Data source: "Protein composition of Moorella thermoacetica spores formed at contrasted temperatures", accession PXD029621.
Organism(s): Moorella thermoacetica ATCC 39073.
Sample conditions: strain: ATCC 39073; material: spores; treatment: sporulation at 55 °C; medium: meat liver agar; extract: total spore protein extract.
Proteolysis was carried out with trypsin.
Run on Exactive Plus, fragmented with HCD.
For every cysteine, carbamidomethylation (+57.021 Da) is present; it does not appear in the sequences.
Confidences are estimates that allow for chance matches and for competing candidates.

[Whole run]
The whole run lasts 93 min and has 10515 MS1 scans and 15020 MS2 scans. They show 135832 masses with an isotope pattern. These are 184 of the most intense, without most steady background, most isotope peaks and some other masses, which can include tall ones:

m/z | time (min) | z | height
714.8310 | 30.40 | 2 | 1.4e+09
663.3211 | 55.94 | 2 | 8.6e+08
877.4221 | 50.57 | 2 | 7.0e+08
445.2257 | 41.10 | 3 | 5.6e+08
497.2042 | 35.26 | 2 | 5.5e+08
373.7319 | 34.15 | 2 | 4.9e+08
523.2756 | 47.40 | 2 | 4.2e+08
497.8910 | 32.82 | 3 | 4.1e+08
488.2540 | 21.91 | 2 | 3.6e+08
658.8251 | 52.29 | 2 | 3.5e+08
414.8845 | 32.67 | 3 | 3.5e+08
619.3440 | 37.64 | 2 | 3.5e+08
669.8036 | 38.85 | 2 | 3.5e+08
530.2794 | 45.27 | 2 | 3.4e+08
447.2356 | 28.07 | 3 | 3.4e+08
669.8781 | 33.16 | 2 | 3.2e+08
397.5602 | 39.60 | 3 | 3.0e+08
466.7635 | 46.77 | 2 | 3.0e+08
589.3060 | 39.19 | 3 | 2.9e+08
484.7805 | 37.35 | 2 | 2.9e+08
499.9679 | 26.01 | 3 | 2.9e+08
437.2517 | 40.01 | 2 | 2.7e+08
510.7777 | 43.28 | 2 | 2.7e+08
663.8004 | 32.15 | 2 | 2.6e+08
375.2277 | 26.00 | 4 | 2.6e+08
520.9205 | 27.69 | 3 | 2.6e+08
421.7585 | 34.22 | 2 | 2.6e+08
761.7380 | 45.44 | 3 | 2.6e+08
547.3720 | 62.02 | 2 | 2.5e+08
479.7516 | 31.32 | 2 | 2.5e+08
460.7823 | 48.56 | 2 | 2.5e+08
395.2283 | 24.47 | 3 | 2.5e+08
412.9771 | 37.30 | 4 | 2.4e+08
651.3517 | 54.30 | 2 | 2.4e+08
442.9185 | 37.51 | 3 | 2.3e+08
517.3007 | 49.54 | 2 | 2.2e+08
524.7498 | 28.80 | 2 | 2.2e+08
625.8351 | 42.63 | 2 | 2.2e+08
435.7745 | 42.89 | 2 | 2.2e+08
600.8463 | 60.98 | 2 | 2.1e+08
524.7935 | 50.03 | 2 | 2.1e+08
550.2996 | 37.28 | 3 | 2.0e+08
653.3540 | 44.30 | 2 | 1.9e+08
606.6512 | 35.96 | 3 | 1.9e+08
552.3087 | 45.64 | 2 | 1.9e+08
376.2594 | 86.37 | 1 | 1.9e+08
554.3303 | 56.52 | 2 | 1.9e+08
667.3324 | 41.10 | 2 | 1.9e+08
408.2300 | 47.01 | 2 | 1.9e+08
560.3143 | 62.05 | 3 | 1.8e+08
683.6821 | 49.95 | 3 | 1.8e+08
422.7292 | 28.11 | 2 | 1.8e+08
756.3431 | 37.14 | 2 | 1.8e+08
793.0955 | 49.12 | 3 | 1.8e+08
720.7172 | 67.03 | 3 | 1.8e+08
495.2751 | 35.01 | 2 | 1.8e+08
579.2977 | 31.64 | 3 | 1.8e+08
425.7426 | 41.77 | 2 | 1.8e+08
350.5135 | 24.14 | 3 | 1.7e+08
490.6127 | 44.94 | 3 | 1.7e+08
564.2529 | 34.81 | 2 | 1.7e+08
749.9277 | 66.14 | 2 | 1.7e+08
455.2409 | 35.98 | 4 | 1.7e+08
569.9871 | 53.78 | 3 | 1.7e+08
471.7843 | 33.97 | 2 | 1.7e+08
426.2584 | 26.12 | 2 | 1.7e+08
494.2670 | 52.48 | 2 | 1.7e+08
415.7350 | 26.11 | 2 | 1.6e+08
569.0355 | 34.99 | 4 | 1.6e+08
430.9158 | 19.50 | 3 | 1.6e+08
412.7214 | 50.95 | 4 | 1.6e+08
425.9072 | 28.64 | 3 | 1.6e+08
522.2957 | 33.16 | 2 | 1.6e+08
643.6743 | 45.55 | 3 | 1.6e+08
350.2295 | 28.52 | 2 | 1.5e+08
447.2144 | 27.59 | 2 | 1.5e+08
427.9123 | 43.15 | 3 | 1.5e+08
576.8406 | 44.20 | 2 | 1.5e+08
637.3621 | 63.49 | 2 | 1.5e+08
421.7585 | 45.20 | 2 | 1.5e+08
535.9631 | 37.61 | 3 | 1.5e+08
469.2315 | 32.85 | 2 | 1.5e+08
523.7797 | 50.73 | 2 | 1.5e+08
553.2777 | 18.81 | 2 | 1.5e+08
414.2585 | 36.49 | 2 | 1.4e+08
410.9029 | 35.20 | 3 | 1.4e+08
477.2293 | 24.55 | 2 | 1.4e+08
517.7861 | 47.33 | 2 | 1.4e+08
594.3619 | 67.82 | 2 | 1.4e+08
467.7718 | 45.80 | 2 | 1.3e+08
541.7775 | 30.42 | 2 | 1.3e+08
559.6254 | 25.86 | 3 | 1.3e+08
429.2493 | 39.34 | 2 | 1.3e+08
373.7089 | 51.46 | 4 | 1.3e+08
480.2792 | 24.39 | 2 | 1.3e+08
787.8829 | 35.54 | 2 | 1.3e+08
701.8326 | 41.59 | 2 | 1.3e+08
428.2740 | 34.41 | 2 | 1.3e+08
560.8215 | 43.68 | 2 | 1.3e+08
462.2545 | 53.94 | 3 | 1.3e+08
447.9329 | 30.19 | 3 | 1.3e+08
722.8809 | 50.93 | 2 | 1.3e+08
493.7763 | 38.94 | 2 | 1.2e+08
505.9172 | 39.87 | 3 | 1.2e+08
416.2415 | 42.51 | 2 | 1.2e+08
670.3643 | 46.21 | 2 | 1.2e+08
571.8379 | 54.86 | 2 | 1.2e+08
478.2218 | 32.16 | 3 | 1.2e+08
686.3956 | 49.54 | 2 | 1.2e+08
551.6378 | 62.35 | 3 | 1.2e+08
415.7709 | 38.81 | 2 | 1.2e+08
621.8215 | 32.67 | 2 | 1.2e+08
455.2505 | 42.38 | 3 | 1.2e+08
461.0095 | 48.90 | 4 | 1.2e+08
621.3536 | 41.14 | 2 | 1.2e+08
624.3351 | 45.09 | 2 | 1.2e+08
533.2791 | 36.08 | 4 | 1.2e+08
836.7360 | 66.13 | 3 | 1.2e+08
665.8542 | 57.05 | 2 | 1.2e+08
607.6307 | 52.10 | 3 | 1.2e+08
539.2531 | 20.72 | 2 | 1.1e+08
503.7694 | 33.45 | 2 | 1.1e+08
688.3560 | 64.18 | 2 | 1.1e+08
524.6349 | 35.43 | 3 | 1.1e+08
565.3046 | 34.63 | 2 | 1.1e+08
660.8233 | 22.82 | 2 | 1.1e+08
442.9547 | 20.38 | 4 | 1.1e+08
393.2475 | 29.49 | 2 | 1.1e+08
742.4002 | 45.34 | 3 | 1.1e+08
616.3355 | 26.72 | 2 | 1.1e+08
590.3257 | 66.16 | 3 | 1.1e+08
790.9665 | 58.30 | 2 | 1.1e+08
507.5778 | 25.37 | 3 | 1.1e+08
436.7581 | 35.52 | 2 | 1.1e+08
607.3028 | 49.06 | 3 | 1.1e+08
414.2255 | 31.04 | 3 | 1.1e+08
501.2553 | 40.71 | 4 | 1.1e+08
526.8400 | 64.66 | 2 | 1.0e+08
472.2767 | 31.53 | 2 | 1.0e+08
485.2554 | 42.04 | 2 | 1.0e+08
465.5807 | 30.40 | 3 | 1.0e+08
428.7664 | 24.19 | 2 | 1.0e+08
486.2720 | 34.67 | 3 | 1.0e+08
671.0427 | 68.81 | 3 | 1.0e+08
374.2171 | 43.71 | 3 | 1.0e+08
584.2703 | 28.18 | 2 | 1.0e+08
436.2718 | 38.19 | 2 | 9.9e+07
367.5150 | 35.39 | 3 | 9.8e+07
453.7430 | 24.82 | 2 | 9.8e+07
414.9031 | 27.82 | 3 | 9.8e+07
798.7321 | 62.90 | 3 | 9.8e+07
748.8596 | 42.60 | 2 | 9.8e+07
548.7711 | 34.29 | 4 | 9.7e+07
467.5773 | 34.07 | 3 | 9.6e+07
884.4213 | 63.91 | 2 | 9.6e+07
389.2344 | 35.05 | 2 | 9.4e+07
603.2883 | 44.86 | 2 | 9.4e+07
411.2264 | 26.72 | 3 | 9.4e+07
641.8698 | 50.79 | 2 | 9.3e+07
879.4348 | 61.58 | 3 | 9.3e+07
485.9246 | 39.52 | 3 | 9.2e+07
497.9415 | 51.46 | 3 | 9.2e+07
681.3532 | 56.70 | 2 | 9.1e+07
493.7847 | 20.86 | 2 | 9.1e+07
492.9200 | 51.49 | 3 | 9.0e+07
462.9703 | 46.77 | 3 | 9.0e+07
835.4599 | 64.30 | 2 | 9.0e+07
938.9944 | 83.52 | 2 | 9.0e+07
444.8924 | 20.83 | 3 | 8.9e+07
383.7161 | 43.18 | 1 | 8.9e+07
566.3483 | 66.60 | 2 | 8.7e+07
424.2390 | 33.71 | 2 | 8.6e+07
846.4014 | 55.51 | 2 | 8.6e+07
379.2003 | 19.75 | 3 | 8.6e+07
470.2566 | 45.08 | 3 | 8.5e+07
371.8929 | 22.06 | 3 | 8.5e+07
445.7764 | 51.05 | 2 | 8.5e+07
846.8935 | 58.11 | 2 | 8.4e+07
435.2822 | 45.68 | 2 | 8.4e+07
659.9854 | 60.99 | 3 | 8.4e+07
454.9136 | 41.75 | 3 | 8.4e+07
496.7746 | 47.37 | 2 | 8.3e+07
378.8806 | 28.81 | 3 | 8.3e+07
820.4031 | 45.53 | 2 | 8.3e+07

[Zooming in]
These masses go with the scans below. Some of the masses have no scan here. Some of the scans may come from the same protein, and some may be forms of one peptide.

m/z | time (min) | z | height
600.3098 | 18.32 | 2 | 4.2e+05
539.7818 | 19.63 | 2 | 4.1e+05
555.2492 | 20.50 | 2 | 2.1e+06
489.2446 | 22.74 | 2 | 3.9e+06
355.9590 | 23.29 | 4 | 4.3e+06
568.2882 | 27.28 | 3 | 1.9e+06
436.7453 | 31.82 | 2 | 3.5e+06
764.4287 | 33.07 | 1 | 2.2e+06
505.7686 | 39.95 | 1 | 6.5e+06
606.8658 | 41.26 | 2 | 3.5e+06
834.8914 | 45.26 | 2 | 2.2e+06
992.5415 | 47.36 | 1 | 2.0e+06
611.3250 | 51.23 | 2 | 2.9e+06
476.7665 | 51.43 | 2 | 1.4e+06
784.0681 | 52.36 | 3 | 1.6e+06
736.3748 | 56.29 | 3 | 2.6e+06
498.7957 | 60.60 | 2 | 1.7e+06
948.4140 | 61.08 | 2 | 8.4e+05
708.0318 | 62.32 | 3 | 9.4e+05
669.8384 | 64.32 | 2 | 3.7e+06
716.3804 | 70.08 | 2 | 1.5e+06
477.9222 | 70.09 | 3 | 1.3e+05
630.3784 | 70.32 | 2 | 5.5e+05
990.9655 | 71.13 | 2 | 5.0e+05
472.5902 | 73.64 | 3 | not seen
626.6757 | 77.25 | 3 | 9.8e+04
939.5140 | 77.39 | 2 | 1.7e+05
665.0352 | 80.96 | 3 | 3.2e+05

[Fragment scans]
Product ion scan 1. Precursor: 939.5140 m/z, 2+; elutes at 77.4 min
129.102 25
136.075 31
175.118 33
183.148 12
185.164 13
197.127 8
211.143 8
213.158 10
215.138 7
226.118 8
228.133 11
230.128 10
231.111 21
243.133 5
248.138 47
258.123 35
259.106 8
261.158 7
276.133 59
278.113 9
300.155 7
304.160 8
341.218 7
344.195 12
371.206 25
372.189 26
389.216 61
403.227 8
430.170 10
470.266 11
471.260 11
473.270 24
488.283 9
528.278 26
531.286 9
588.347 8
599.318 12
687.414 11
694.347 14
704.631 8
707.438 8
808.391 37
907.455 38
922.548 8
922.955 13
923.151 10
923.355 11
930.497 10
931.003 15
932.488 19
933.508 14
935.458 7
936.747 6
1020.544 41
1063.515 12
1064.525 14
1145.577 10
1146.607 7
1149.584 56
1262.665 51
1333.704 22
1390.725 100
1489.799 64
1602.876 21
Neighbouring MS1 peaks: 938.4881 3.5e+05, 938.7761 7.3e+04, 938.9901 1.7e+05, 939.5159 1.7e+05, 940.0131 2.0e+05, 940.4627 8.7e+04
Proposed sequence: QFIVGALELVNYQVER
Reliability: almost certain, 99%
From: Nitrite and sulphite reductase 4Fe-4S region (Moth_1168, Q2RJA7)
Fragment matches:
m/z 136.075: immonium Y
m/z 175.118: y1
m/z 185.164: int(IV-CO)
m/z 213.158: int(IV)
m/z 215.138: int(LE-CO)
m/z 228.133: int(QV)
m/z 243.133: int(LE)
m/z 248.138: a2
m/z 258.123: b2-H2O
m/z 259.106: b2-NH3
m/z 261.158: int(FI)
m/z 276.133: b2
m/z 278.113: int(NY)
m/z 304.160: y2
m/z 341.218: int(IVGA)
m/z 371.206: b3-H2O
m/z 372.189: b3-NH3
m/z 389.216: b3
m/z 403.227: y3
m/z 471.260: b4-NH3
m/z 488.283: b4
m/z 528.278: b5-NH3
m/z 531.286: y4
m/z 599.318: b6-NH3
m/z 694.347: y5
m/z 808.391: y6
m/z 907.455: y7
m/z 930.497: precursor-H2O++
m/z 931.003: precursor-H2O++ M+1
m/z 1020.544: y8
m/z 1149.584: y9
m/z 1262.665: y10
m/z 1333.704: y11
m/z 1390.725: y12
m/z 1489.799: y13
m/z 1602.876: y14

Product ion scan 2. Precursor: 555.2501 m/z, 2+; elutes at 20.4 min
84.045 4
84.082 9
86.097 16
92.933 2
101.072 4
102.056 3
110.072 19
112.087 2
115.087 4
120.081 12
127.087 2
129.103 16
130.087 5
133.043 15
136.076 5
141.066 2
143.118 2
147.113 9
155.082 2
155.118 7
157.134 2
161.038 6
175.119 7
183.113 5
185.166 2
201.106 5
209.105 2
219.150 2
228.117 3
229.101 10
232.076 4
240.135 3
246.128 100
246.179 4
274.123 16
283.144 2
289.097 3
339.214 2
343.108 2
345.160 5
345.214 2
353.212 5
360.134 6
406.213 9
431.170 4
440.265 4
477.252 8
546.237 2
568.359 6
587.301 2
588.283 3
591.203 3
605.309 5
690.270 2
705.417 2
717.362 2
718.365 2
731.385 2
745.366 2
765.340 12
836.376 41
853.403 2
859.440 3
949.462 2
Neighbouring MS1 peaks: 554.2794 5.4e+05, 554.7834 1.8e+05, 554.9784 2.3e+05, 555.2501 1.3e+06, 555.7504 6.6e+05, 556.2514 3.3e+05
Proposed sequence: CIACQACVK
Reliability: almost certain, 99%
From: Nitrite and sulphite reductase 4Fe-4S region (Moth_1168, Q2RJA7)
Fragment matches:
m/z 84.045: immonium Q-NH3
m/z 84.082: immonium K-NH3
m/z 86.097: immonium L/I
m/z 101.072: immonium Q
m/z 129.103: y1-H2O
m/z 130.087: y1-NH3
m/z 133.043: a1
m/z 147.113: y1
m/z 232.076: int(AC)
m/z 246.128: a2
m/z 246.179: y2
m/z 274.123: b2
m/z 289.097: int(CQ)
m/z 345.160: b3
m/z 360.134: int(ACQ)
m/z 406.213: y3
m/z 431.170: int(ACQA)
m/z 477.252: y4
m/z 588.283: y5-NH3
m/z 605.309: y5
m/z 765.340: y6
m/z 836.376: y7
m/z 949.462: y8

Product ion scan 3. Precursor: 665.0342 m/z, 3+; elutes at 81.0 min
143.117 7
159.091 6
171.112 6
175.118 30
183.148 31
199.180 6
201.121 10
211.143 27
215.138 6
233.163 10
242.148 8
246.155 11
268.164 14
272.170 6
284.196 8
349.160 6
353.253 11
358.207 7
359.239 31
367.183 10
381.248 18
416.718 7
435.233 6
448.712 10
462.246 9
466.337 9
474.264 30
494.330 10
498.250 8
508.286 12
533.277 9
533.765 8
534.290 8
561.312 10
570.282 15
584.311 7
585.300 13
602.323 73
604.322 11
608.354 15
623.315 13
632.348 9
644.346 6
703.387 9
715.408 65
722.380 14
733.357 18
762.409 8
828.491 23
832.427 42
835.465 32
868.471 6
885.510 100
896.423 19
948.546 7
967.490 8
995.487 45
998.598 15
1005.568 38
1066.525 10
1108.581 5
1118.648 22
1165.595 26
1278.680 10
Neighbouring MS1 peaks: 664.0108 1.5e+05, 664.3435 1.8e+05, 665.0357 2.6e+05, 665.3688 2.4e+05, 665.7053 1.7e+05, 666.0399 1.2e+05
Proposed sequence: VPGGHLAAEYLGLIQDIAR
Reliability: almost certain, 99%
From: Nitrite and sulphite reductase 4Fe-4S region (Moth_1168, Q2RJA7)
Fragment matches:
m/z 143.117: int(LG-CO)
m/z 171.112: int(LG)
m/z 175.118: y1
m/z 242.148: int(IQ)
m/z 246.155: y2
m/z 284.196: int(LGL)
m/z 349.160: int(PGGH)
m/z 358.207: y6++
m/z 359.239: y3
m/z 416.718: b9++
m/z 462.246: int(PGGHL)
m/z 474.264: y4
m/z 498.250: b10++
m/z 533.277: int(PGGHLA)
m/z 561.312: b6
m/z 584.311: y5-H2O
m/z 585.300: y5-NH3
m/z 602.323: y5
m/z 632.348: b7
m/z 703.387: b8
m/z 715.408: y6
m/z 828.491: y7
m/z 832.427: b9
m/z 885.510: y8
m/z 967.490: a10
m/z 995.487: b10
m/z 998.598: y9
m/z 1108.581: b11
m/z 1165.595: b12
m/z 1278.680: b13

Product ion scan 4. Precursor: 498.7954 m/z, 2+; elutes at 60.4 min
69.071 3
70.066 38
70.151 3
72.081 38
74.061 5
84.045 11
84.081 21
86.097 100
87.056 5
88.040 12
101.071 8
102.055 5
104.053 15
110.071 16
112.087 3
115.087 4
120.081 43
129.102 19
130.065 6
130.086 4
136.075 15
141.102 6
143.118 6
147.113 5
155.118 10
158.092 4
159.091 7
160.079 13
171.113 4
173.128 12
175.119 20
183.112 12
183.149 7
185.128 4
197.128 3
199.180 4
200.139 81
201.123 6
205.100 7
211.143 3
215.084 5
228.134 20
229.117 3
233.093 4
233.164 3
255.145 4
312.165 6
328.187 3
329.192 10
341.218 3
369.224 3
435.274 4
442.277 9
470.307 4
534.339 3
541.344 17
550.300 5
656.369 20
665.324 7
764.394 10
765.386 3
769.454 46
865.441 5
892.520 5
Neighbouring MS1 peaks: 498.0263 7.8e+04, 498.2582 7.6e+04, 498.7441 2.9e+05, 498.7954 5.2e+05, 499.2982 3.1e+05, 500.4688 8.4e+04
Proposed sequence: NILDVLGPR
Reliability: almost certain, 99%
From: Ketoisovalerate ferredoxin oxidoreductase, beta subunit (Moth_0379, Q2RLH6)
Fragment matches:
m/z 70.066: immonium P
m/z 72.081: immonium V
m/z 86.097: immonium L/I
m/z 87.056: a1
m/z 88.040: immonium D
m/z 112.087: immonium R-NH3
m/z 143.118: int(LG-CO)
m/z 158.092: y1-NH3
m/z 171.113: int(LG)
m/z 175.119: y1
m/z 200.139: a2
m/z 201.123: int(LD-CO)
m/z 228.134: b2
m/z 229.117: int(LD)
m/z 255.145: y2-NH3
m/z 312.165: y3-NH3
m/z 328.187: int(LDV)
m/z 329.192: y3
m/z 341.218: b3
m/z 442.277: y4
m/z 541.344: y5
m/z 656.369: y6
m/z 769.454: y7

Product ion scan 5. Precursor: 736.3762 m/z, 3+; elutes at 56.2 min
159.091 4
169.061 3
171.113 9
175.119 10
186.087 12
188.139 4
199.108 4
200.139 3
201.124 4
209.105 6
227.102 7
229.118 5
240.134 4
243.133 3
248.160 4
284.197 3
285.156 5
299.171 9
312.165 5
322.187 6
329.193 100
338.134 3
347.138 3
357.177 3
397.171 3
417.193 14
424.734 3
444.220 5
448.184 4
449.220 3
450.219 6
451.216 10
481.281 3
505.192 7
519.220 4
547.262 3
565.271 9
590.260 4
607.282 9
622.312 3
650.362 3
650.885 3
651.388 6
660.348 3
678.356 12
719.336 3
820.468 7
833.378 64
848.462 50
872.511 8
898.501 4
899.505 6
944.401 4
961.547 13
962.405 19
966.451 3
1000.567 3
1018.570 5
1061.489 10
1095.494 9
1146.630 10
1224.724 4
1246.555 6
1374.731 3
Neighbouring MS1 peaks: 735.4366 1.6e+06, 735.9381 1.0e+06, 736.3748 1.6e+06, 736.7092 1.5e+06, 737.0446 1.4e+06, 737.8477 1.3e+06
Proposed sequence: AHLQDIGIIGQVEPEYDPGR
Reliability: almost certain, 99%
From: Nitrite and sulphite reductase 4Fe-4S region (Moth_1168, Q2RJA7)
Fragment matches:
m/z 171.113: int(IG)
m/z 175.119: y1
m/z 186.087: int(GQ)
m/z 199.108: int(EP-CO)
m/z 201.124: int(DI-CO)
m/z 209.105: b2
m/z 227.102: int(EP)
m/z 229.118: int(DI)
m/z 284.197: int(IGI)
m/z 285.156: int(GQV)
m/z 299.171: int(IGQ)
m/z 312.165: y3-NH3
m/z 322.187: b3
m/z 329.193: y3
m/z 357.177: int(LQD)
m/z 417.193: y7++
m/z 424.734: b8++
m/z 444.220: y4
m/z 481.281: b9++
m/z 505.192: int(PEYD)
m/z 547.262: b5-H2O
m/z 565.271: b5
m/z 590.260: y5-NH3
m/z 607.282: y5
m/z 650.362: a6
m/z 660.348: b6-H2O
m/z 678.356: b6
m/z 820.468: a8
m/z 833.378: y7
m/z 848.462: b8
m/z 961.547: b9
m/z 1018.570: b10
m/z 1061.489: y9
m/z 1146.630: b11
m/z 1374.731: b13

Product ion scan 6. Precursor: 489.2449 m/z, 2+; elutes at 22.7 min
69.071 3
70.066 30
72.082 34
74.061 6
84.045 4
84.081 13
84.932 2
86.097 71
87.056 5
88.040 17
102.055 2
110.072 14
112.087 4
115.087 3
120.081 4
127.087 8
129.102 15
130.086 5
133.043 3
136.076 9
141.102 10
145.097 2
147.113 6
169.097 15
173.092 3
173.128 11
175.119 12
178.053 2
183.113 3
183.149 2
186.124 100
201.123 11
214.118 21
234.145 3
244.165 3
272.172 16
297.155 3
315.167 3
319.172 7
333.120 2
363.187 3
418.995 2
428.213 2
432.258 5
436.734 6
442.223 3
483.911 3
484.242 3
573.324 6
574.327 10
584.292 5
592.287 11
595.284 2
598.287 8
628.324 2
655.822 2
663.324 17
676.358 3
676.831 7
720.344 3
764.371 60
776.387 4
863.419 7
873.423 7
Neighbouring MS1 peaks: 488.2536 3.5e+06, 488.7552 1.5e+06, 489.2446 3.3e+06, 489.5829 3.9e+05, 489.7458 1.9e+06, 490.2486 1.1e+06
Proposed sequence: NVTACIGSR
Reliability: almost certain, 99%
From: Nitrite and sulphite reductase 4Fe-4S region (Moth_1168, Q2RJA7)
Fragment matches:
m/z 72.082: immonium V
m/z 74.061: immonium T
m/z 86.097: immonium L/I
m/z 87.056: a1
m/z 112.087: immonium R-NH3
m/z 133.043: immonium C(cam)
m/z 145.097: int(TA-CO)
m/z 173.092: int(TA)
m/z 173.128: int(VT-CO)
m/z 175.119: y1
m/z 183.113: int(VT-H2O)
m/z 186.124: a2
m/z 201.123: int(VT)
m/z 214.118: b2
m/z 297.155: b3-H2O
m/z 315.167: b3
m/z 319.172: y3
m/z 333.120: int(TAC)
m/z 432.258: y4
m/z 592.287: y5
m/z 663.324: y6
m/z 764.371: y7

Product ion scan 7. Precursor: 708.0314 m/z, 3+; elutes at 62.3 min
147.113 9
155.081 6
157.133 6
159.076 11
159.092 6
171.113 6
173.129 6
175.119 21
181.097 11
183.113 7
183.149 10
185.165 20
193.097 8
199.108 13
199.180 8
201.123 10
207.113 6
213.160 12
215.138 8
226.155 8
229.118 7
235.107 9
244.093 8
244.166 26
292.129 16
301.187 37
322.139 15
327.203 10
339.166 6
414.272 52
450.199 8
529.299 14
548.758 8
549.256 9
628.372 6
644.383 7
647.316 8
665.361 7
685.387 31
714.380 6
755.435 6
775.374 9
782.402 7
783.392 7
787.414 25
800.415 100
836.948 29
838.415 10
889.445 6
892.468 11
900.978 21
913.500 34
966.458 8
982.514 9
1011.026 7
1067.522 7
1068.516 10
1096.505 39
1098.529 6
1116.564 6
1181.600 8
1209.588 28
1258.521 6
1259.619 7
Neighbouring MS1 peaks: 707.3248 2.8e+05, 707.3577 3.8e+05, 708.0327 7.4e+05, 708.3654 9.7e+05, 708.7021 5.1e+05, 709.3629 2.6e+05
Proposed sequence: TGYQVFRDELLDGVDLGPK
Reliability: almost certain, 99%
From: Nitrite and sulphite reductase 4Fe-4S region (Moth_1168, Q2RJA7)
Fragment matches:
m/z 147.113: y1
m/z 155.081: int(GP)
m/z 159.076: b2
m/z 171.113: int(LG)
m/z 201.123: int(LD-CO)
m/z 226.155: y2-H2O
m/z 229.118: int(LD)
m/z 244.166: y2
m/z 292.129: int(YQ)
m/z 301.187: y3
m/z 322.139: b3
m/z 414.272: y4
m/z 450.199: b4
m/z 529.299: y5
m/z 548.758: b9++
m/z 549.256: b9++ M+1
m/z 628.372: y6
m/z 685.387: y7
m/z 782.402: y8-H2O
m/z 783.392: y8-NH3
m/z 787.414: y14++
m/z 800.415: y8
m/z 836.948: y15++
m/z 892.468: y16-NH3++
m/z 900.978: y16++
m/z 913.500: y9
m/z 982.514: y17++
m/z 1011.026: y18++
m/z 1068.516: a9
m/z 1096.505: b9
m/z 1181.600: a10
m/z 1209.588: b10

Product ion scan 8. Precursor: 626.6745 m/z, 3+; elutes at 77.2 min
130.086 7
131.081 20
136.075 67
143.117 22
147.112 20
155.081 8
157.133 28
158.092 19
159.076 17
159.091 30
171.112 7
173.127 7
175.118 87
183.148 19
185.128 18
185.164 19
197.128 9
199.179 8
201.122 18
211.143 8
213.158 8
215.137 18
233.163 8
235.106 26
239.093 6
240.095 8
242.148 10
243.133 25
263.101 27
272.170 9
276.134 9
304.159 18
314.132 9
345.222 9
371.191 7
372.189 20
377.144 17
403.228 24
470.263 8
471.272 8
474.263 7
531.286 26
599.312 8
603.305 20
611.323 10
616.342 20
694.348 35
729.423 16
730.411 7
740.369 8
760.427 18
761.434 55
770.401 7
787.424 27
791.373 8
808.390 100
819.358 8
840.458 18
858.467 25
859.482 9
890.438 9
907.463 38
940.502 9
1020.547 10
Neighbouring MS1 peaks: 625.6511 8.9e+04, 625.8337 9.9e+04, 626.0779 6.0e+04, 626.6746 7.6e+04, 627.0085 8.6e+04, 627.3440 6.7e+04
The same neutral mass as scan 1, in a different charge state and at about the same time. Recurring here: that scan's y1, y2, y3, y4, y5, y6, y7 and y8.
Proposed sequence: QFIVGALELVNYQVER
Reliability: almost certain, 99%
From: Nitrite and sulphite reductase 4Fe-4S region (Moth_1168, Q2RJA7)
Fragment matches:
m/z 136.075: immonium Y
m/z 157.133: int(AL-CO)
m/z 158.092: y1-NH3
m/z 175.118: y1
m/z 185.128: int(AL)
m/z 185.164: int(IV-CO)
m/z 213.158: int(IV)
m/z 215.137: int(LE-CO)
m/z 242.148: int(GAL)
m/z 243.133: int(LE)
m/z 276.134: b2
m/z 304.159: y2
m/z 371.191: int(GALE)
m/z 372.189: b3-NH3
m/z 403.228: y3
m/z 531.286: y4
m/z 599.312: b6-NH3
m/z 616.342: b6
m/z 694.348: y5
m/z 729.423: b7
m/z 808.390: y6
m/z 840.458: b8-H2O
m/z 858.467: b8
m/z 890.438: y7-NH3
m/z 907.463: y7
m/z 1020.547: y8

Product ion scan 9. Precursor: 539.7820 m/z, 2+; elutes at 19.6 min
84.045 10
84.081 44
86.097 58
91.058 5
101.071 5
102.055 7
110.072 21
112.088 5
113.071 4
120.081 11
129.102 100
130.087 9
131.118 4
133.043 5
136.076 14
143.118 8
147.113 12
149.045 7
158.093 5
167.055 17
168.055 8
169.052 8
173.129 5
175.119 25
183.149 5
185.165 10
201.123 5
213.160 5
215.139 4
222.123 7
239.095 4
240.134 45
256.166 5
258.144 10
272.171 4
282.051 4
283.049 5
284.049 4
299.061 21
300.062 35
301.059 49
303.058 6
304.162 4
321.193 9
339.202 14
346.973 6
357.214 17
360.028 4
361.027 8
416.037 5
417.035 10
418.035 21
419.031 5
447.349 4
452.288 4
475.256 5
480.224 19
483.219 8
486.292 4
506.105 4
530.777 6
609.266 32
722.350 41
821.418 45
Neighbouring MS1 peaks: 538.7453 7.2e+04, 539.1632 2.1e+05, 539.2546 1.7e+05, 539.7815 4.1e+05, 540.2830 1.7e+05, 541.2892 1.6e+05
Proposed sequence: EKVIESMSR
Reliability: almost certain, 99%
From: Pyruvate carboxyltransferase (Moth_1938, Q2RH53)
Fragment matches:
m/z 84.045: immonium E-H2O
m/z 84.081: immonium K-NH3
m/z 86.097: immonium L/I
m/z 102.055: a1
m/z 112.088: immonium R-NH3
m/z 158.093: y1-NH3
m/z 175.119: y1
m/z 240.134: b2-H2O
m/z 258.144: b2
m/z 339.202: b3-H2O
m/z 357.214: b3
m/z 452.288: b4-H2O
m/z 475.256: y8++
m/z 480.224: y4
m/z 530.777: precursor-H2O++
m/z 609.266: y5
m/z 722.350: y6
m/z 821.418: y7

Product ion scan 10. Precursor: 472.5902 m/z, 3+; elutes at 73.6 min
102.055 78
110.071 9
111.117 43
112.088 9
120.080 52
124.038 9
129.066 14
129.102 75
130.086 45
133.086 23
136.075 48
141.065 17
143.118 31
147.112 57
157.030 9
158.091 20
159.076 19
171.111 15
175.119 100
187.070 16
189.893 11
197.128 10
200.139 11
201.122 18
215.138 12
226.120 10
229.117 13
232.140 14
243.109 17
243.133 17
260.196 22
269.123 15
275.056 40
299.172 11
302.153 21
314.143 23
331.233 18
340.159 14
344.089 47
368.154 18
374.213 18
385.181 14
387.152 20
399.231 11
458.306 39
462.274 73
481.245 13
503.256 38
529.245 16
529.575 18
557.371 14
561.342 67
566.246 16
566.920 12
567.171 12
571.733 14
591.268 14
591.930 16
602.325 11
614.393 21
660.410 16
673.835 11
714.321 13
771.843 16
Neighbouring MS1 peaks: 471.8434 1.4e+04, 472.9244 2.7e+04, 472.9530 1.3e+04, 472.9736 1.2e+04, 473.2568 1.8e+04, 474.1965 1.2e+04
Proposed sequence: AGNAALEEVVMALK
Reliability: almost certain, 99%
From: Pyruvate carboxyltransferase (Moth_1938, Q2RH53)
Fragment matches:
m/z 102.055: immonium E
m/z 129.066: b2
m/z 129.102: y1-H2O
m/z 130.086: y1-NH3
m/z 147.112: y1
m/z 243.109: b3
m/z 260.196: y2
m/z 302.153: int(VMA)
m/z 314.143: b4
m/z 331.233: y3
m/z 368.154: b5-NH3
m/z 385.181: b5
m/z 462.274: y4
m/z 481.245: b6-NH3
m/z 561.342: y5
m/z 660.410: y6

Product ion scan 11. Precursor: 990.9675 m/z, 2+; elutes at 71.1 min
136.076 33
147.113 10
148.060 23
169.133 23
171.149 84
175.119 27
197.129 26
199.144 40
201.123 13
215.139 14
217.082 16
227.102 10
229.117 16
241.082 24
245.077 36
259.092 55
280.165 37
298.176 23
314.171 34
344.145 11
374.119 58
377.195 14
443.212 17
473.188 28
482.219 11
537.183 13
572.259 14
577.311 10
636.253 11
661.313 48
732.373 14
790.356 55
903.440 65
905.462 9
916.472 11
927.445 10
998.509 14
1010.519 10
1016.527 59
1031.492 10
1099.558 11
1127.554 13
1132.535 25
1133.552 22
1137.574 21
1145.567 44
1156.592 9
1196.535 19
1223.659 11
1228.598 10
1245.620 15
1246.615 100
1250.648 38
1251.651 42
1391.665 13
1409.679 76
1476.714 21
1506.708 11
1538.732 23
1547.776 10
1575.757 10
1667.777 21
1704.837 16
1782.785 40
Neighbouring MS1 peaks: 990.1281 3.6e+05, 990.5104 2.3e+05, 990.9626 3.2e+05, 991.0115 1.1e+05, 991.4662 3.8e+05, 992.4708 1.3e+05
Proposed sequence: VVDEEYTELLERVEEE
Reliability: almost certain, 99%
From: Ketoisovalerate ferredoxin oxidoreductase, beta subunit (Moth_0379, Q2RLH6)
Fragment matches:
m/z 136.076: immonium Y
m/z 148.060: y1
m/z 171.149: a2
m/z 199.144: b2
m/z 201.123: int(VE-CO)
m/z 217.082: int(DE-CO)
m/z 229.117: int(VE)
m/z 245.077: int(DE)
m/z 259.092: y2-H2O
m/z 314.171: b3
m/z 344.145: int(VDE)
m/z 374.119: int(DEE)
m/z 443.212: b4
m/z 473.188: int(VDEE)
m/z 537.183: int(DEEY)
m/z 572.259: b5
m/z 661.313: y5
m/z 790.356: y6
m/z 903.440: y7
m/z 998.509: y8-H2O
m/z 1016.527: y8
m/z 1127.554: y9-H2O
m/z 1145.567: y9
m/z 1228.598: y10-H2O
m/z 1246.615: y10
m/z 1391.665: y11-H2O
m/z 1409.679: y11
m/z 1476.714: b12
m/z 1538.732: y12
m/z 1667.777: y13
m/z 1704.837: b14
m/z 1782.785: y14

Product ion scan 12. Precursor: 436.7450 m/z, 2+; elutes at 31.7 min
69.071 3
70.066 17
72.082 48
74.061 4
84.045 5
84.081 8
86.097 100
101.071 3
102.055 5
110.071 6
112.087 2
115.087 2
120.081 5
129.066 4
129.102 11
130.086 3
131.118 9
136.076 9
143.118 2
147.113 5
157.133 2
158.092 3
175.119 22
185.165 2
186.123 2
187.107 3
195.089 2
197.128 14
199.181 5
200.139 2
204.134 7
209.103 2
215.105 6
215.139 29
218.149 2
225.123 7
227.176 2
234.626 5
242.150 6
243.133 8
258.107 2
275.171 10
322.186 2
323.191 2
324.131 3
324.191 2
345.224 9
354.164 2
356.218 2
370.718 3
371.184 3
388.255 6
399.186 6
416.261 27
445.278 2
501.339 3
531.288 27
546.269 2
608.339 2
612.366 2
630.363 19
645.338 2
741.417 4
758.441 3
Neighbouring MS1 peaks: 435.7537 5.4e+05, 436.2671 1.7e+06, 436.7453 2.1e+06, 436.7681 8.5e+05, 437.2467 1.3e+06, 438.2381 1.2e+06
Proposed sequence: EIVDAGLR
Reliability: almost certain, 99%
From: Pyruvate carboxyltransferase (Moth_1938, Q2RH53)
Fragment matches:
m/z 72.082: immonium V
m/z 84.045: immonium E-H2O
m/z 86.097: immonium L/I
m/z 101.071: int(AG-CO)
m/z 102.055: a1
m/z 112.087: immonium R-NH3
m/z 129.066: int(AG)
m/z 158.092: y1-NH3
m/z 175.119: y1
m/z 215.139: a2
m/z 225.123: b2-H2O
m/z 242.150: int(AGL)
m/z 243.133: b2
m/z 324.191: b3-H2O
m/z 345.224: y3
m/z 416.261: y4
m/z 531.288: y5
m/z 630.363: y6

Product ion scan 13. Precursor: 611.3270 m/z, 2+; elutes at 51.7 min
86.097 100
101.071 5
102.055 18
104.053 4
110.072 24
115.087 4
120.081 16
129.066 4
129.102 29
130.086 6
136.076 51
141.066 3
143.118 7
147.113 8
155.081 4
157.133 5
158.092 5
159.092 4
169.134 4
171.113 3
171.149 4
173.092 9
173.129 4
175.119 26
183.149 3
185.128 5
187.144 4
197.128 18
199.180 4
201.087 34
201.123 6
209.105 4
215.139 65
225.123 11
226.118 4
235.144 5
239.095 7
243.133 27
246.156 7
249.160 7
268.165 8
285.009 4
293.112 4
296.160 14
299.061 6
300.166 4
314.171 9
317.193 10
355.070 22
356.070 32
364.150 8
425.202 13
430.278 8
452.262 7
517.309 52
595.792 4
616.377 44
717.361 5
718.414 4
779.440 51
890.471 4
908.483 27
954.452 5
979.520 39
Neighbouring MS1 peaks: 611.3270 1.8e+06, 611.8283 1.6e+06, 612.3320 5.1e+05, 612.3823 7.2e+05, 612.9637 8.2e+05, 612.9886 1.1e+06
Proposed sequence: ELAEYVSLAAR
Reliability: almost certain, 99%
From: Pyruvate carboxyltransferase (Moth_1938, Q2RH53)
Fragment matches:
m/z 86.097: immonium L/I
m/z 102.055: a1
m/z 136.076: immonium Y
m/z 157.133: int(LA-CO)
m/z 158.092: y1-NH3
m/z 173.092: int(AE-CO)
m/z 173.129: int(SL-CO)
m/z 175.119: y1
m/z 185.128: int(LA)
m/z 201.087: int(AE)
m/z 201.123: int(SL)
m/z 215.139: a2
m/z 225.123: b2-H2O
m/z 243.133: b2
m/z 246.156: y2
m/z 293.112: int(EY)
m/z 296.160: b3-H2O
m/z 300.166: y3-NH3
m/z 314.171: b3
m/z 317.193: y3
m/z 364.150: int(AEY)
m/z 425.202: b4-H2O
m/z 430.278: y4
m/z 517.309: y5
m/z 616.377: y6
m/z 779.440: y7
m/z 890.471: y8-H2O
m/z 908.483: y8
m/z 979.520: y9

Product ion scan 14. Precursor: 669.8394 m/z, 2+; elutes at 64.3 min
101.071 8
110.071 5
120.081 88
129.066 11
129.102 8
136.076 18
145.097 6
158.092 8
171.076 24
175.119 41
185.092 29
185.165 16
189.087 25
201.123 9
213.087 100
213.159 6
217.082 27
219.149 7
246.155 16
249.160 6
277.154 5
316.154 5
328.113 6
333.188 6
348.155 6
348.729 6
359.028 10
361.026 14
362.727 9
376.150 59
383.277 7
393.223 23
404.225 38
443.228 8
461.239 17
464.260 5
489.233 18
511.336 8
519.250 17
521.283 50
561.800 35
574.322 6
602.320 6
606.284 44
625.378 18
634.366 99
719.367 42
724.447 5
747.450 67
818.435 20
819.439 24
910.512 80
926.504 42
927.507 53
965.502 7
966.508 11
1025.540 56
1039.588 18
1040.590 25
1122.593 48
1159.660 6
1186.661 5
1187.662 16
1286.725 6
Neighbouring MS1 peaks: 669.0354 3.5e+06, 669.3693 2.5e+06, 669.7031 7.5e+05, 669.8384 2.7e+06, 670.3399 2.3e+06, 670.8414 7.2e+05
Proposed sequence: TDPDYLLQFAR
Reliability: almost certain, 99%
From: Pyruvate carboxyltransferase (Moth_1938, Q2RH53)
Fragment matches:
m/z 101.071: immonium Q
m/z 120.081: immonium F
m/z 136.076: immonium Y
m/z 158.092: y1-NH3
m/z 175.119: y1
m/z 185.092: int(DP-CO)
m/z 189.087: a2
m/z 213.087: int(DP)
m/z 217.082: b2
m/z 246.155: y2
m/z 249.160: int(YL-CO)
m/z 277.154: int(YL)
m/z 328.113: int(DPD)
m/z 376.150: int(PDY)
m/z 393.223: y3
m/z 489.233: int(PDYL)
m/z 521.283: y4
m/z 561.800: y9++
m/z 602.320: int(PDYLL)
m/z 634.366: y5
m/z 747.450: y6
m/z 910.512: y7
m/z 1025.540: y8
m/z 1122.593: y9

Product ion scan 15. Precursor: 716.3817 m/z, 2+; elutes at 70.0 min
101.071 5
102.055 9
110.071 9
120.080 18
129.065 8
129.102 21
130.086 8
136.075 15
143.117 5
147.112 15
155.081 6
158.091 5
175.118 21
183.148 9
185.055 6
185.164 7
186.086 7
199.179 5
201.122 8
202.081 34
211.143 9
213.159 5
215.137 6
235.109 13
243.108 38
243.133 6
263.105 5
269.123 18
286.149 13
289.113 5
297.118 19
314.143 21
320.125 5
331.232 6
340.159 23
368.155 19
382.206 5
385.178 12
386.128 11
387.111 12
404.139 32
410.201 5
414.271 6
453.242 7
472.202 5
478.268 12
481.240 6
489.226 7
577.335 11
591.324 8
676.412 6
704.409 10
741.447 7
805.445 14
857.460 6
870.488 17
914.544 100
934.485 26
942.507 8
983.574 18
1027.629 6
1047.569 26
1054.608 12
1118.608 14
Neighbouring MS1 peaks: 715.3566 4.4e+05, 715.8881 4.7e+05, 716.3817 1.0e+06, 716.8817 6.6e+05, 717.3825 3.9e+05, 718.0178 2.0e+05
Against scan 10, the neutral mass is about 16.00 Da heavier. Recurring here: scan 10's b2, b3, b4, b5, y1 and y3. Moved by the same mass: scan 10's y4 to 478.268, y5 to 577.335.
Proposed sequence: AGNAALEEVVM[Oxidation]ALK
Reliability: almost certain, 99%
From: Pyruvate carboxyltransferase (Moth_1938, Q2RH53)
Fragment matches:
m/z 101.071: a2
m/z 102.055: immonium E
m/z 129.065: b2
m/z 129.102: y1-H2O
m/z 130.086: y1-NH3
m/z 147.112: y1
m/z 243.108: b3
m/z 286.149: a4
m/z 297.118: b4-NH3
m/z 314.143: b4
m/z 331.232: y3
m/z 368.155: b5-NH3
m/z 385.178: b5
m/z 414.271: y4-CH4SO
m/z 478.268: y4
m/z 481.240: b6-NH3
m/z 577.335: y5
m/z 741.447: y7-CH4SO
m/z 805.445: y7
m/z 870.488: y8-CH4SO
m/z 934.485: y8
m/z 983.574: y9-CH4SO
m/z 1047.569: y9
m/z 1054.608: y10-CH4SO
m/z 1118.608: y10

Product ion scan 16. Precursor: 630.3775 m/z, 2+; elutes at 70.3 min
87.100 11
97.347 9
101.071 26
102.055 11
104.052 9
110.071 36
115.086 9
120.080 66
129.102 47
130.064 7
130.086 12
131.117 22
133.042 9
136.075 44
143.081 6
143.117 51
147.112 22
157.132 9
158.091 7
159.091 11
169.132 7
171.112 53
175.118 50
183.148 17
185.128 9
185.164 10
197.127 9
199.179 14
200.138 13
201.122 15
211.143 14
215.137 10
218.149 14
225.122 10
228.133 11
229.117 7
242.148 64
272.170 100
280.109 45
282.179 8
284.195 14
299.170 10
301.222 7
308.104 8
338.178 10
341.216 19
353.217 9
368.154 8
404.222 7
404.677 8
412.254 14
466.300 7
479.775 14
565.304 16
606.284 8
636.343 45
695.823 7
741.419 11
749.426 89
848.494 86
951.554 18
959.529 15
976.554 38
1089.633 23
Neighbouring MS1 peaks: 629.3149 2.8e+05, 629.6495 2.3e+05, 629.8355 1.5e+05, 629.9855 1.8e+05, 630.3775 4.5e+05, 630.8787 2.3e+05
Proposed sequence: AVLQVIANLYR
Reliability: almost certain, 99%
From: Nitrite and sulphite reductase 4Fe-4S region (Moth_1168, Q2RJA7)
Fragment matches:
m/z 101.071: immonium Q
m/z 136.075: immonium Y
m/z 143.117: a2
m/z 158.091: y1-NH3
m/z 171.112: b2
m/z 175.118: y1
m/z 284.195: b3
m/z 299.170: int(IAN)
m/z 338.178: y2
m/z 341.216: int(VLQ)
m/z 412.254: b4
m/z 565.304: y4
m/z 636.343: y5
m/z 749.426: y6
m/z 848.494: y7
m/z 959.529: y8-NH3
m/z 976.554: y8
m/z 1089.633: y9

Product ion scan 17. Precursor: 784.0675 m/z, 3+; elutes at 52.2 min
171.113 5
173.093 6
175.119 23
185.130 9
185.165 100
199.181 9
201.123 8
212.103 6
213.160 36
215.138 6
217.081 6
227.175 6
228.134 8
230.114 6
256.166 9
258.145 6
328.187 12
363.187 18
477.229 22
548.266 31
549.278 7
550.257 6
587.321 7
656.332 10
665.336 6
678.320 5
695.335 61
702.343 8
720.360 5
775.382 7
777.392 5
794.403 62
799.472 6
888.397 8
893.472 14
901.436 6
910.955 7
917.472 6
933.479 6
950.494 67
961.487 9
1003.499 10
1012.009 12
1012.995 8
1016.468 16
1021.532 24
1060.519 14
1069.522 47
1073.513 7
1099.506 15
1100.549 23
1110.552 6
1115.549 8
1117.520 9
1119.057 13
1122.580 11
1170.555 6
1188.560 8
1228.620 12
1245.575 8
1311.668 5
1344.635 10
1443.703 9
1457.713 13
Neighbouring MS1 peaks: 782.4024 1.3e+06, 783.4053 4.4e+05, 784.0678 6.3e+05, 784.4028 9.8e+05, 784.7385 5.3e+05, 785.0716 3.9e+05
Proposed sequence: IVDTTLRDGEQTAGVVFANSEK
Reliability: almost certain, 99%
From: Pyruvate carboxyltransferase (Moth_1938, Q2RH53)
Fragment matches:
m/z 173.093: y3-H2O++
m/z 185.165: a2
m/z 213.160: b2
m/z 215.138: int(TL)
m/z 217.081: int(DT)
m/z 228.134: int(AGV)
m/z 230.114: y4-H2O++
m/z 256.166: int(GVV)
m/z 258.145: y2-H2O
m/z 328.187: b3
m/z 363.187: y3
m/z 477.229: y4
m/z 548.266: y5
m/z 656.332: b12-H2O++
m/z 665.336: b12++
m/z 695.335: y6
m/z 720.360: b14-H2O++
m/z 794.403: y7
m/z 799.472: b7
m/z 893.472: y8
m/z 910.955: y17++
m/z 950.494: y9
m/z 961.487: y18++
m/z 1003.499: y19-NH3++
m/z 1012.009: y19++
m/z 1021.532: y10
m/z 1060.519: y20-H2O++
m/z 1069.522: y20++
m/z 1100.549: b10
m/z 1110.552: y21-NH3++
m/z 1119.057: y21++
m/z 1122.580: y11
m/z 1228.620: b11
m/z 1457.713: b14

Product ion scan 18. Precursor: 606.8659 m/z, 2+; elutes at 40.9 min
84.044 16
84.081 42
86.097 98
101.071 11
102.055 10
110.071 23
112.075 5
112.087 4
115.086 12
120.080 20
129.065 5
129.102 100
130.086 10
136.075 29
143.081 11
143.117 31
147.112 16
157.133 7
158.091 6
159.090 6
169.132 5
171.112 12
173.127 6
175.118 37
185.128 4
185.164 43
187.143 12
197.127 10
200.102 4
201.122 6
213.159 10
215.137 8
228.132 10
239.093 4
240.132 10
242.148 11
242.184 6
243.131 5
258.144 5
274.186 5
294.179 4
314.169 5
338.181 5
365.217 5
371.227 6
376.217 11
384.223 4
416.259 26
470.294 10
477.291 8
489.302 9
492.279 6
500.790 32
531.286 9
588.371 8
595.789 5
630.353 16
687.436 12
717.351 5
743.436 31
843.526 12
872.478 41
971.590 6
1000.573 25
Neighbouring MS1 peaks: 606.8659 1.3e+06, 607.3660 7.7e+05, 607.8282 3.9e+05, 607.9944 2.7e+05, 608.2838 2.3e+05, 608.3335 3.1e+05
Against scan 12, the neutral mass is about 340.24 Da heavier. Recurring here: that scan's y1, y4, y5 and y6.
Proposed sequence: VIKEIVDAGLR
Reliability: highly likely, 90%
From: Pyruvate carboxyltransferase (Moth_1938, Q2RH53)
Fragment matches:
m/z 84.044: immonium E-H2O
m/z 84.081: immonium K-NH3
m/z 86.097: immonium L/I
m/z 102.055: immonium E
m/z 112.087: immonium R-NH3
m/z 158.091: y1-NH3
m/z 175.118: y1
m/z 185.164: a2
m/z 213.159: b2
m/z 242.148: int(AGL)
m/z 371.227: int(IKE)
m/z 416.259: y4
m/z 470.294: b4
m/z 492.279: y9-NH3++
m/z 500.790: y9++
m/z 531.286: y5
m/z 630.353: y6
m/z 743.436: y7
m/z 872.478: y8
m/z 1000.573: y9

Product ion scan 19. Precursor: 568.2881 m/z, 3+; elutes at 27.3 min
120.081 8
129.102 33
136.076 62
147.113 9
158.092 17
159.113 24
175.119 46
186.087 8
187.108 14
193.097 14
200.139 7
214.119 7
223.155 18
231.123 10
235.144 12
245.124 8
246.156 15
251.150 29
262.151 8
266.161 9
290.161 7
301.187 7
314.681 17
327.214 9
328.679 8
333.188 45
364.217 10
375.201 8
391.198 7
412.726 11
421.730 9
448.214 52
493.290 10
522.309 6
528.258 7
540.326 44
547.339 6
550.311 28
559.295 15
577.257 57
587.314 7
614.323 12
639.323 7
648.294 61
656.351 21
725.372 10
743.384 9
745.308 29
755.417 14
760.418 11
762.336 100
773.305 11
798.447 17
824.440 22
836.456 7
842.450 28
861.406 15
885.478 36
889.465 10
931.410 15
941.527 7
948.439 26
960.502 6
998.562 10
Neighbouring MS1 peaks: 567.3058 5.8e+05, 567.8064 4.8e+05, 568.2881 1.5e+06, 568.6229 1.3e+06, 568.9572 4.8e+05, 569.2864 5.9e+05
Proposed sequence: KHNLYVSVNAEDASR
Reliability: almost certain, 99%
From: Pyruvate carboxyltransferase (Moth_1938, Q2RH53)
Fragment matches:
m/z 136.076: immonium Y
m/z 158.092: y1-NH3
m/z 159.113: int(VS-CO)
m/z 175.119: y1
m/z 186.087: int(NA)
m/z 187.108: int(VS)
m/z 214.119: int(VN)
m/z 245.124: y2-NH3
m/z 262.151: y2
m/z 266.161: b2
m/z 328.679: b5++
m/z 333.188: y3
m/z 391.198: int(NLY)
m/z 412.726: b7-H2O++
m/z 421.730: b7++
m/z 448.214: y4
m/z 493.290: b4
m/z 528.258: int(HNLY)
m/z 577.257: y5
m/z 639.323: b5-NH3
m/z 648.294: y6
m/z 656.351: b5
m/z 745.308: y7-NH3
m/z 755.417: b6
m/z 762.336: y7
m/z 824.440: b7-H2O
m/z 842.450: b7
m/z 861.406: y8
m/z 931.410: y9-NH3
m/z 941.527: b8
m/z 948.439: y9

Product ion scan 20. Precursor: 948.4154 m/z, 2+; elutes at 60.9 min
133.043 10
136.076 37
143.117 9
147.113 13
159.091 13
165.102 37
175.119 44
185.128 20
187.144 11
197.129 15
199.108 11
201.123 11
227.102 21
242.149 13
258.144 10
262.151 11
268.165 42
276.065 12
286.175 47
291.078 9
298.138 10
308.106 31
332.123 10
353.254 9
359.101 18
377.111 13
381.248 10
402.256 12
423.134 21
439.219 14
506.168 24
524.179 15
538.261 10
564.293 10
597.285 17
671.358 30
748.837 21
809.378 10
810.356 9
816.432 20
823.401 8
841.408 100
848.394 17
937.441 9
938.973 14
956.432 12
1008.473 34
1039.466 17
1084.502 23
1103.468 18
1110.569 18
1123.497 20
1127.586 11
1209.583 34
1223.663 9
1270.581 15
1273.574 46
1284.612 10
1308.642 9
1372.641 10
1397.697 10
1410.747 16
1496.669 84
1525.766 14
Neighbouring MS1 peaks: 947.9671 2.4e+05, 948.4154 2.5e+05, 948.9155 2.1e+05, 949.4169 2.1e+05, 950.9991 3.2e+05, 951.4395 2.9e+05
Proposed sequence: FCDTVGIM[Oxidation]DPFGTYEK
Reliability: almost certain, 99%
From: Pyruvate carboxyltransferase (Moth_1938, Q2RH53)
Fragment matches:
m/z 133.043: immonium C(cam)
m/z 136.076: immonium Y
m/z 147.113: y1
m/z 258.144: y2-H2O
m/z 308.106: b2
m/z 359.101: int(CDT-H2O)
m/z 377.111: int(CDT)
m/z 423.134: b3
m/z 439.219: y3
m/z 506.168: b4-H2O
m/z 524.179: b4
m/z 597.285: y5
m/z 823.401: y7-H2O
m/z 841.408: y7
m/z 956.432: y8
m/z 1039.466: y9-CH4SO
m/z 1103.468: y9
m/z 1209.583: y11-CH4SO
m/z 1273.574: y11
m/z 1308.642: y12-CH4SO
m/z 1372.641: y12

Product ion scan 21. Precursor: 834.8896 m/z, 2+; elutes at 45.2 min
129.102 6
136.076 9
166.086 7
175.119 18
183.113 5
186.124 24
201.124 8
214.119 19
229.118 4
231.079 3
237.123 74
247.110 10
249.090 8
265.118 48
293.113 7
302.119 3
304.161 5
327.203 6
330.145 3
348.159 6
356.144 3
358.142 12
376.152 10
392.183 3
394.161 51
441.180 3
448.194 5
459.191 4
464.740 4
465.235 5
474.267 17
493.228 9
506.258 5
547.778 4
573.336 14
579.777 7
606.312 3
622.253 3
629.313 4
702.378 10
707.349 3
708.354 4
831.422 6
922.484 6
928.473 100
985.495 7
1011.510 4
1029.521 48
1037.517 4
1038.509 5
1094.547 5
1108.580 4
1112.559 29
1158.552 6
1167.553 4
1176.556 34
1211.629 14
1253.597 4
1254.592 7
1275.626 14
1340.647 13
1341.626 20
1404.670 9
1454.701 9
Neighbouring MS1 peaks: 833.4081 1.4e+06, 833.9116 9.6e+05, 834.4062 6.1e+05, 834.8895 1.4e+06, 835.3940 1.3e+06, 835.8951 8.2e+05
Proposed sequence: TYEVM[Oxidation]TPEEVGLER
Reliability: almost certain, 99%
From: Pyruvate carboxyltransferase (Moth_1938, Q2RH53)
Fragment matches:
m/z 136.076: immonium Y
m/z 175.119: y1
m/z 201.124: int(EV-CO)
m/z 229.118: int(EV)
m/z 231.079: int(M[Oxidation]T-H2O)
m/z 237.123: a2
m/z 247.110: b2-H2O
m/z 249.090: int(M[Oxidation]T)
m/z 265.118: b2
m/z 293.113: int(YE)
m/z 304.161: y2
m/z 348.159: int(VM[Oxidation]T)
m/z 356.144: int(PEE)
m/z 376.152: b3-H2O
m/z 392.183: int(YEV)
m/z 394.161: b3
m/z 464.740: y8++
m/z 465.235: a4
m/z 474.267: y4
m/z 493.228: b4
m/z 506.258: y9-H2O++
m/z 573.336: y5
m/z 579.777: y10-H2O++
m/z 622.253: b5-H2O
m/z 629.313: y11-H2O++
m/z 702.378: y6
m/z 831.422: y7
m/z 928.473: y8
m/z 1011.510: y9-H2O
m/z 1029.521: y9
m/z 1112.559: y10-CH4SO
m/z 1158.552: y10-H2O
m/z 1176.556: y10
m/z 1211.629: y11-CH4SO
m/z 1275.626: y11
m/z 1404.670: y12

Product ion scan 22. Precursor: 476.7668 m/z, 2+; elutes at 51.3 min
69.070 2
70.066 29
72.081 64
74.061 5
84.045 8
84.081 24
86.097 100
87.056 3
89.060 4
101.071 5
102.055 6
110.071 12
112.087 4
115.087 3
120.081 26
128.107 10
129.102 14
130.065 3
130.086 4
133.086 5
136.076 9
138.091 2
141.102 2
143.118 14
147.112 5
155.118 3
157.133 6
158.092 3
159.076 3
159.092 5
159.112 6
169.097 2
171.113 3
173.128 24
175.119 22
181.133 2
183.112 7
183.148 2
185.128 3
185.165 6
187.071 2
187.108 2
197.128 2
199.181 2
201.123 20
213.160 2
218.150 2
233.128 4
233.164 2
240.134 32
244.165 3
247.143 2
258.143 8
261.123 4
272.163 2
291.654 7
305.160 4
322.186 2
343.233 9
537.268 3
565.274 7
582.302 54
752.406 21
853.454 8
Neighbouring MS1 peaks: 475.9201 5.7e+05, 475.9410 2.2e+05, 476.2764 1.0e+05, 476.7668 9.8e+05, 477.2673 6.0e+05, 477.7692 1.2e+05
Proposed sequence: VTGIPYFR
Reliability: almost certain, 99%
From: Precorrin-6A reductase (Moth_1095, Q2RJI0)
Fragment matches:
m/z 70.066: immonium P
m/z 72.081: immonium V
m/z 74.061: immonium T
m/z 86.097: immonium L/I
m/z 112.087: immonium R-NH3
m/z 120.081: immonium F
m/z 136.076: immonium Y
m/z 143.118: int(GI-CO)
m/z 158.092: y1-NH3
m/z 159.076: int(TG)
m/z 171.113: int(GI)
m/z 173.128: a2
m/z 175.119: y1
m/z 183.112: b2-H2O
m/z 201.123: b2
m/z 233.128: int(PY-CO)
m/z 240.134: b3-H2O
m/z 258.143: b3
m/z 261.123: int(PY)
m/z 291.654: y4++
m/z 305.160: y2-NH3
m/z 322.186: y2
m/z 565.274: y4-NH3
m/z 582.302: y4
m/z 752.406: y6
m/z 853.454: y7

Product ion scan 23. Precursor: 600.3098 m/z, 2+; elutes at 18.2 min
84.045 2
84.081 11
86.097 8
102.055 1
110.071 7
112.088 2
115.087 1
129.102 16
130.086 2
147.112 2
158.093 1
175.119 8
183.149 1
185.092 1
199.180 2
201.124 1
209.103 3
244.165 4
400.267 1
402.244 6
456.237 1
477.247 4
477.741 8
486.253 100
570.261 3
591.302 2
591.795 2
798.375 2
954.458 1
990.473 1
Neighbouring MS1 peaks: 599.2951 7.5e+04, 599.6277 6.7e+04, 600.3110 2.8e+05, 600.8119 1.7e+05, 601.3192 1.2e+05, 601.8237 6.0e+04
Proposed sequence: unidentified

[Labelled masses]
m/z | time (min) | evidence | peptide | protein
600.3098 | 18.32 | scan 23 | unknown | -
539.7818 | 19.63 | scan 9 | EKVIESMSR | Pyruvate carboxyltransferase (Q2RH53)
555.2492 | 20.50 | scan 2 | CIACQACVK | Nitrite and sulphite reductase 4Fe-4S region (Q2RJA7)
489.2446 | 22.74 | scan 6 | NVTACIGSR | Nitrite and sulphite reductase 4Fe-4S region (Q2RJA7)
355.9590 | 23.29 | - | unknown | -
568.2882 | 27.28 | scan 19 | KHNLYVSVNAEDASR | Pyruvate carboxyltransferase (Q2RH53)
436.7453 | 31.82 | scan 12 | EIVDAGLR | Pyruvate carboxyltransferase (Q2RH53)
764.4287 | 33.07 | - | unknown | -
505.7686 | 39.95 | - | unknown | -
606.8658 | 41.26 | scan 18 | VIKEIVDAGLR | Pyruvate carboxyltransferase (Q2RH53)
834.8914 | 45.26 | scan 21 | TYEVM[Oxidation]TPEEVGLER | Pyruvate carboxyltransferase (Q2RH53)
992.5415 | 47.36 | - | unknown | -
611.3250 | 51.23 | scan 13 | ELAEYVSLAAR | Pyruvate carboxyltransferase (Q2RH53)
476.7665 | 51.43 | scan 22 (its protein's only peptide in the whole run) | VTGIPYFR | Precorrin-6A reductase (Q2RJI0) (rests on one peptide)
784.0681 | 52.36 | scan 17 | IVDTTLRDGEQTAGVVFANSEK | Pyruvate carboxyltransferase (Q2RH53)
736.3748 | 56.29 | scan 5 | AHLQDIGIIGQVEPEYDPGR | Nitrite and sulphite reductase 4Fe-4S region (Q2RJA7)
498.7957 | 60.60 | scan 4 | NILDVLGPR | Ketoisovalerate ferredoxin oxidoreductase, beta subunit (Q2RLH6)
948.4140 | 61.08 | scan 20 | FCDTVGIM[Oxidation]DPFGTYEK | Pyruvate carboxyltransferase (Q2RH53)
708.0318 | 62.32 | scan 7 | TGYQVFRDELLDGVDLGPK | Nitrite and sulphite reductase 4Fe-4S region (Q2RJA7)
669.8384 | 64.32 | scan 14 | TDPDYLLQFAR | Pyruvate carboxyltransferase (Q2RH53)
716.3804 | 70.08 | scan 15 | AGNAALEEVVM[Oxidation]ALK | Pyruvate carboxyltransferase (Q2RH53)
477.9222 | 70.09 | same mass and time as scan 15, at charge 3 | AGNAALEEVVM[Oxidation]ALK | Pyruvate carboxyltransferase (Q2RH53)
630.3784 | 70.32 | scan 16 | AVLQVIANLYR | Nitrite and sulphite reductase 4Fe-4S region (Q2RJA7)
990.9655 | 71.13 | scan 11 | VVDEEYTELLERVEEE | Ketoisovalerate ferredoxin oxidoreductase, beta subunit (Q2RLH6)
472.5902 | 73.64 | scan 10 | AGNAALEEVVMALK | Pyruvate carboxyltransferase (Q2RH53)
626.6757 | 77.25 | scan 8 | QFIVGALELVNYQVER | Nitrite and sulphite reductase 4Fe-4S region (Q2RJA7)
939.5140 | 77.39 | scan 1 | QFIVGALELVNYQVER | Nitrite and sulphite reductase 4Fe-4S region (Q2RJA7)
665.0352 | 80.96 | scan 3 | VPGGHLAAEYLGLIQDIAR | Nitrite and sulphite reductase 4Fe-4S region (Q2RJA7)

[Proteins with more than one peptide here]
- Scans 1, 2, 3, 5, 6, 7, 8 and 16: 7 peptides of Nitrite and sulphite reductase 4Fe-4S region (Moth_1168, Q2RJA7). These scans cover residues 27-45, 105-113, 154-182, 186-201, 255-265 and 287-305 of its 327 residues.
- Scans 4 and 11: 2 peptides of Ketoisovalerate ferredoxin oxidoreductase, beta subunit (Moth_0379, Q2RLH6). These scans cover residues 27-35 and 273-288 of its 288 residues.
- Scans 9, 10, 12, 13, 14, 15, 17, 18, 19, 20 and 21: 10 peptides of Pyruvate carboxyltransferase (Moth_1938, Q2RH53). These scans cover residues 7-28, 57-67, 112-120, 127-152, 164-179, 228-241, 257-267 and 299-312 of its 383 residues.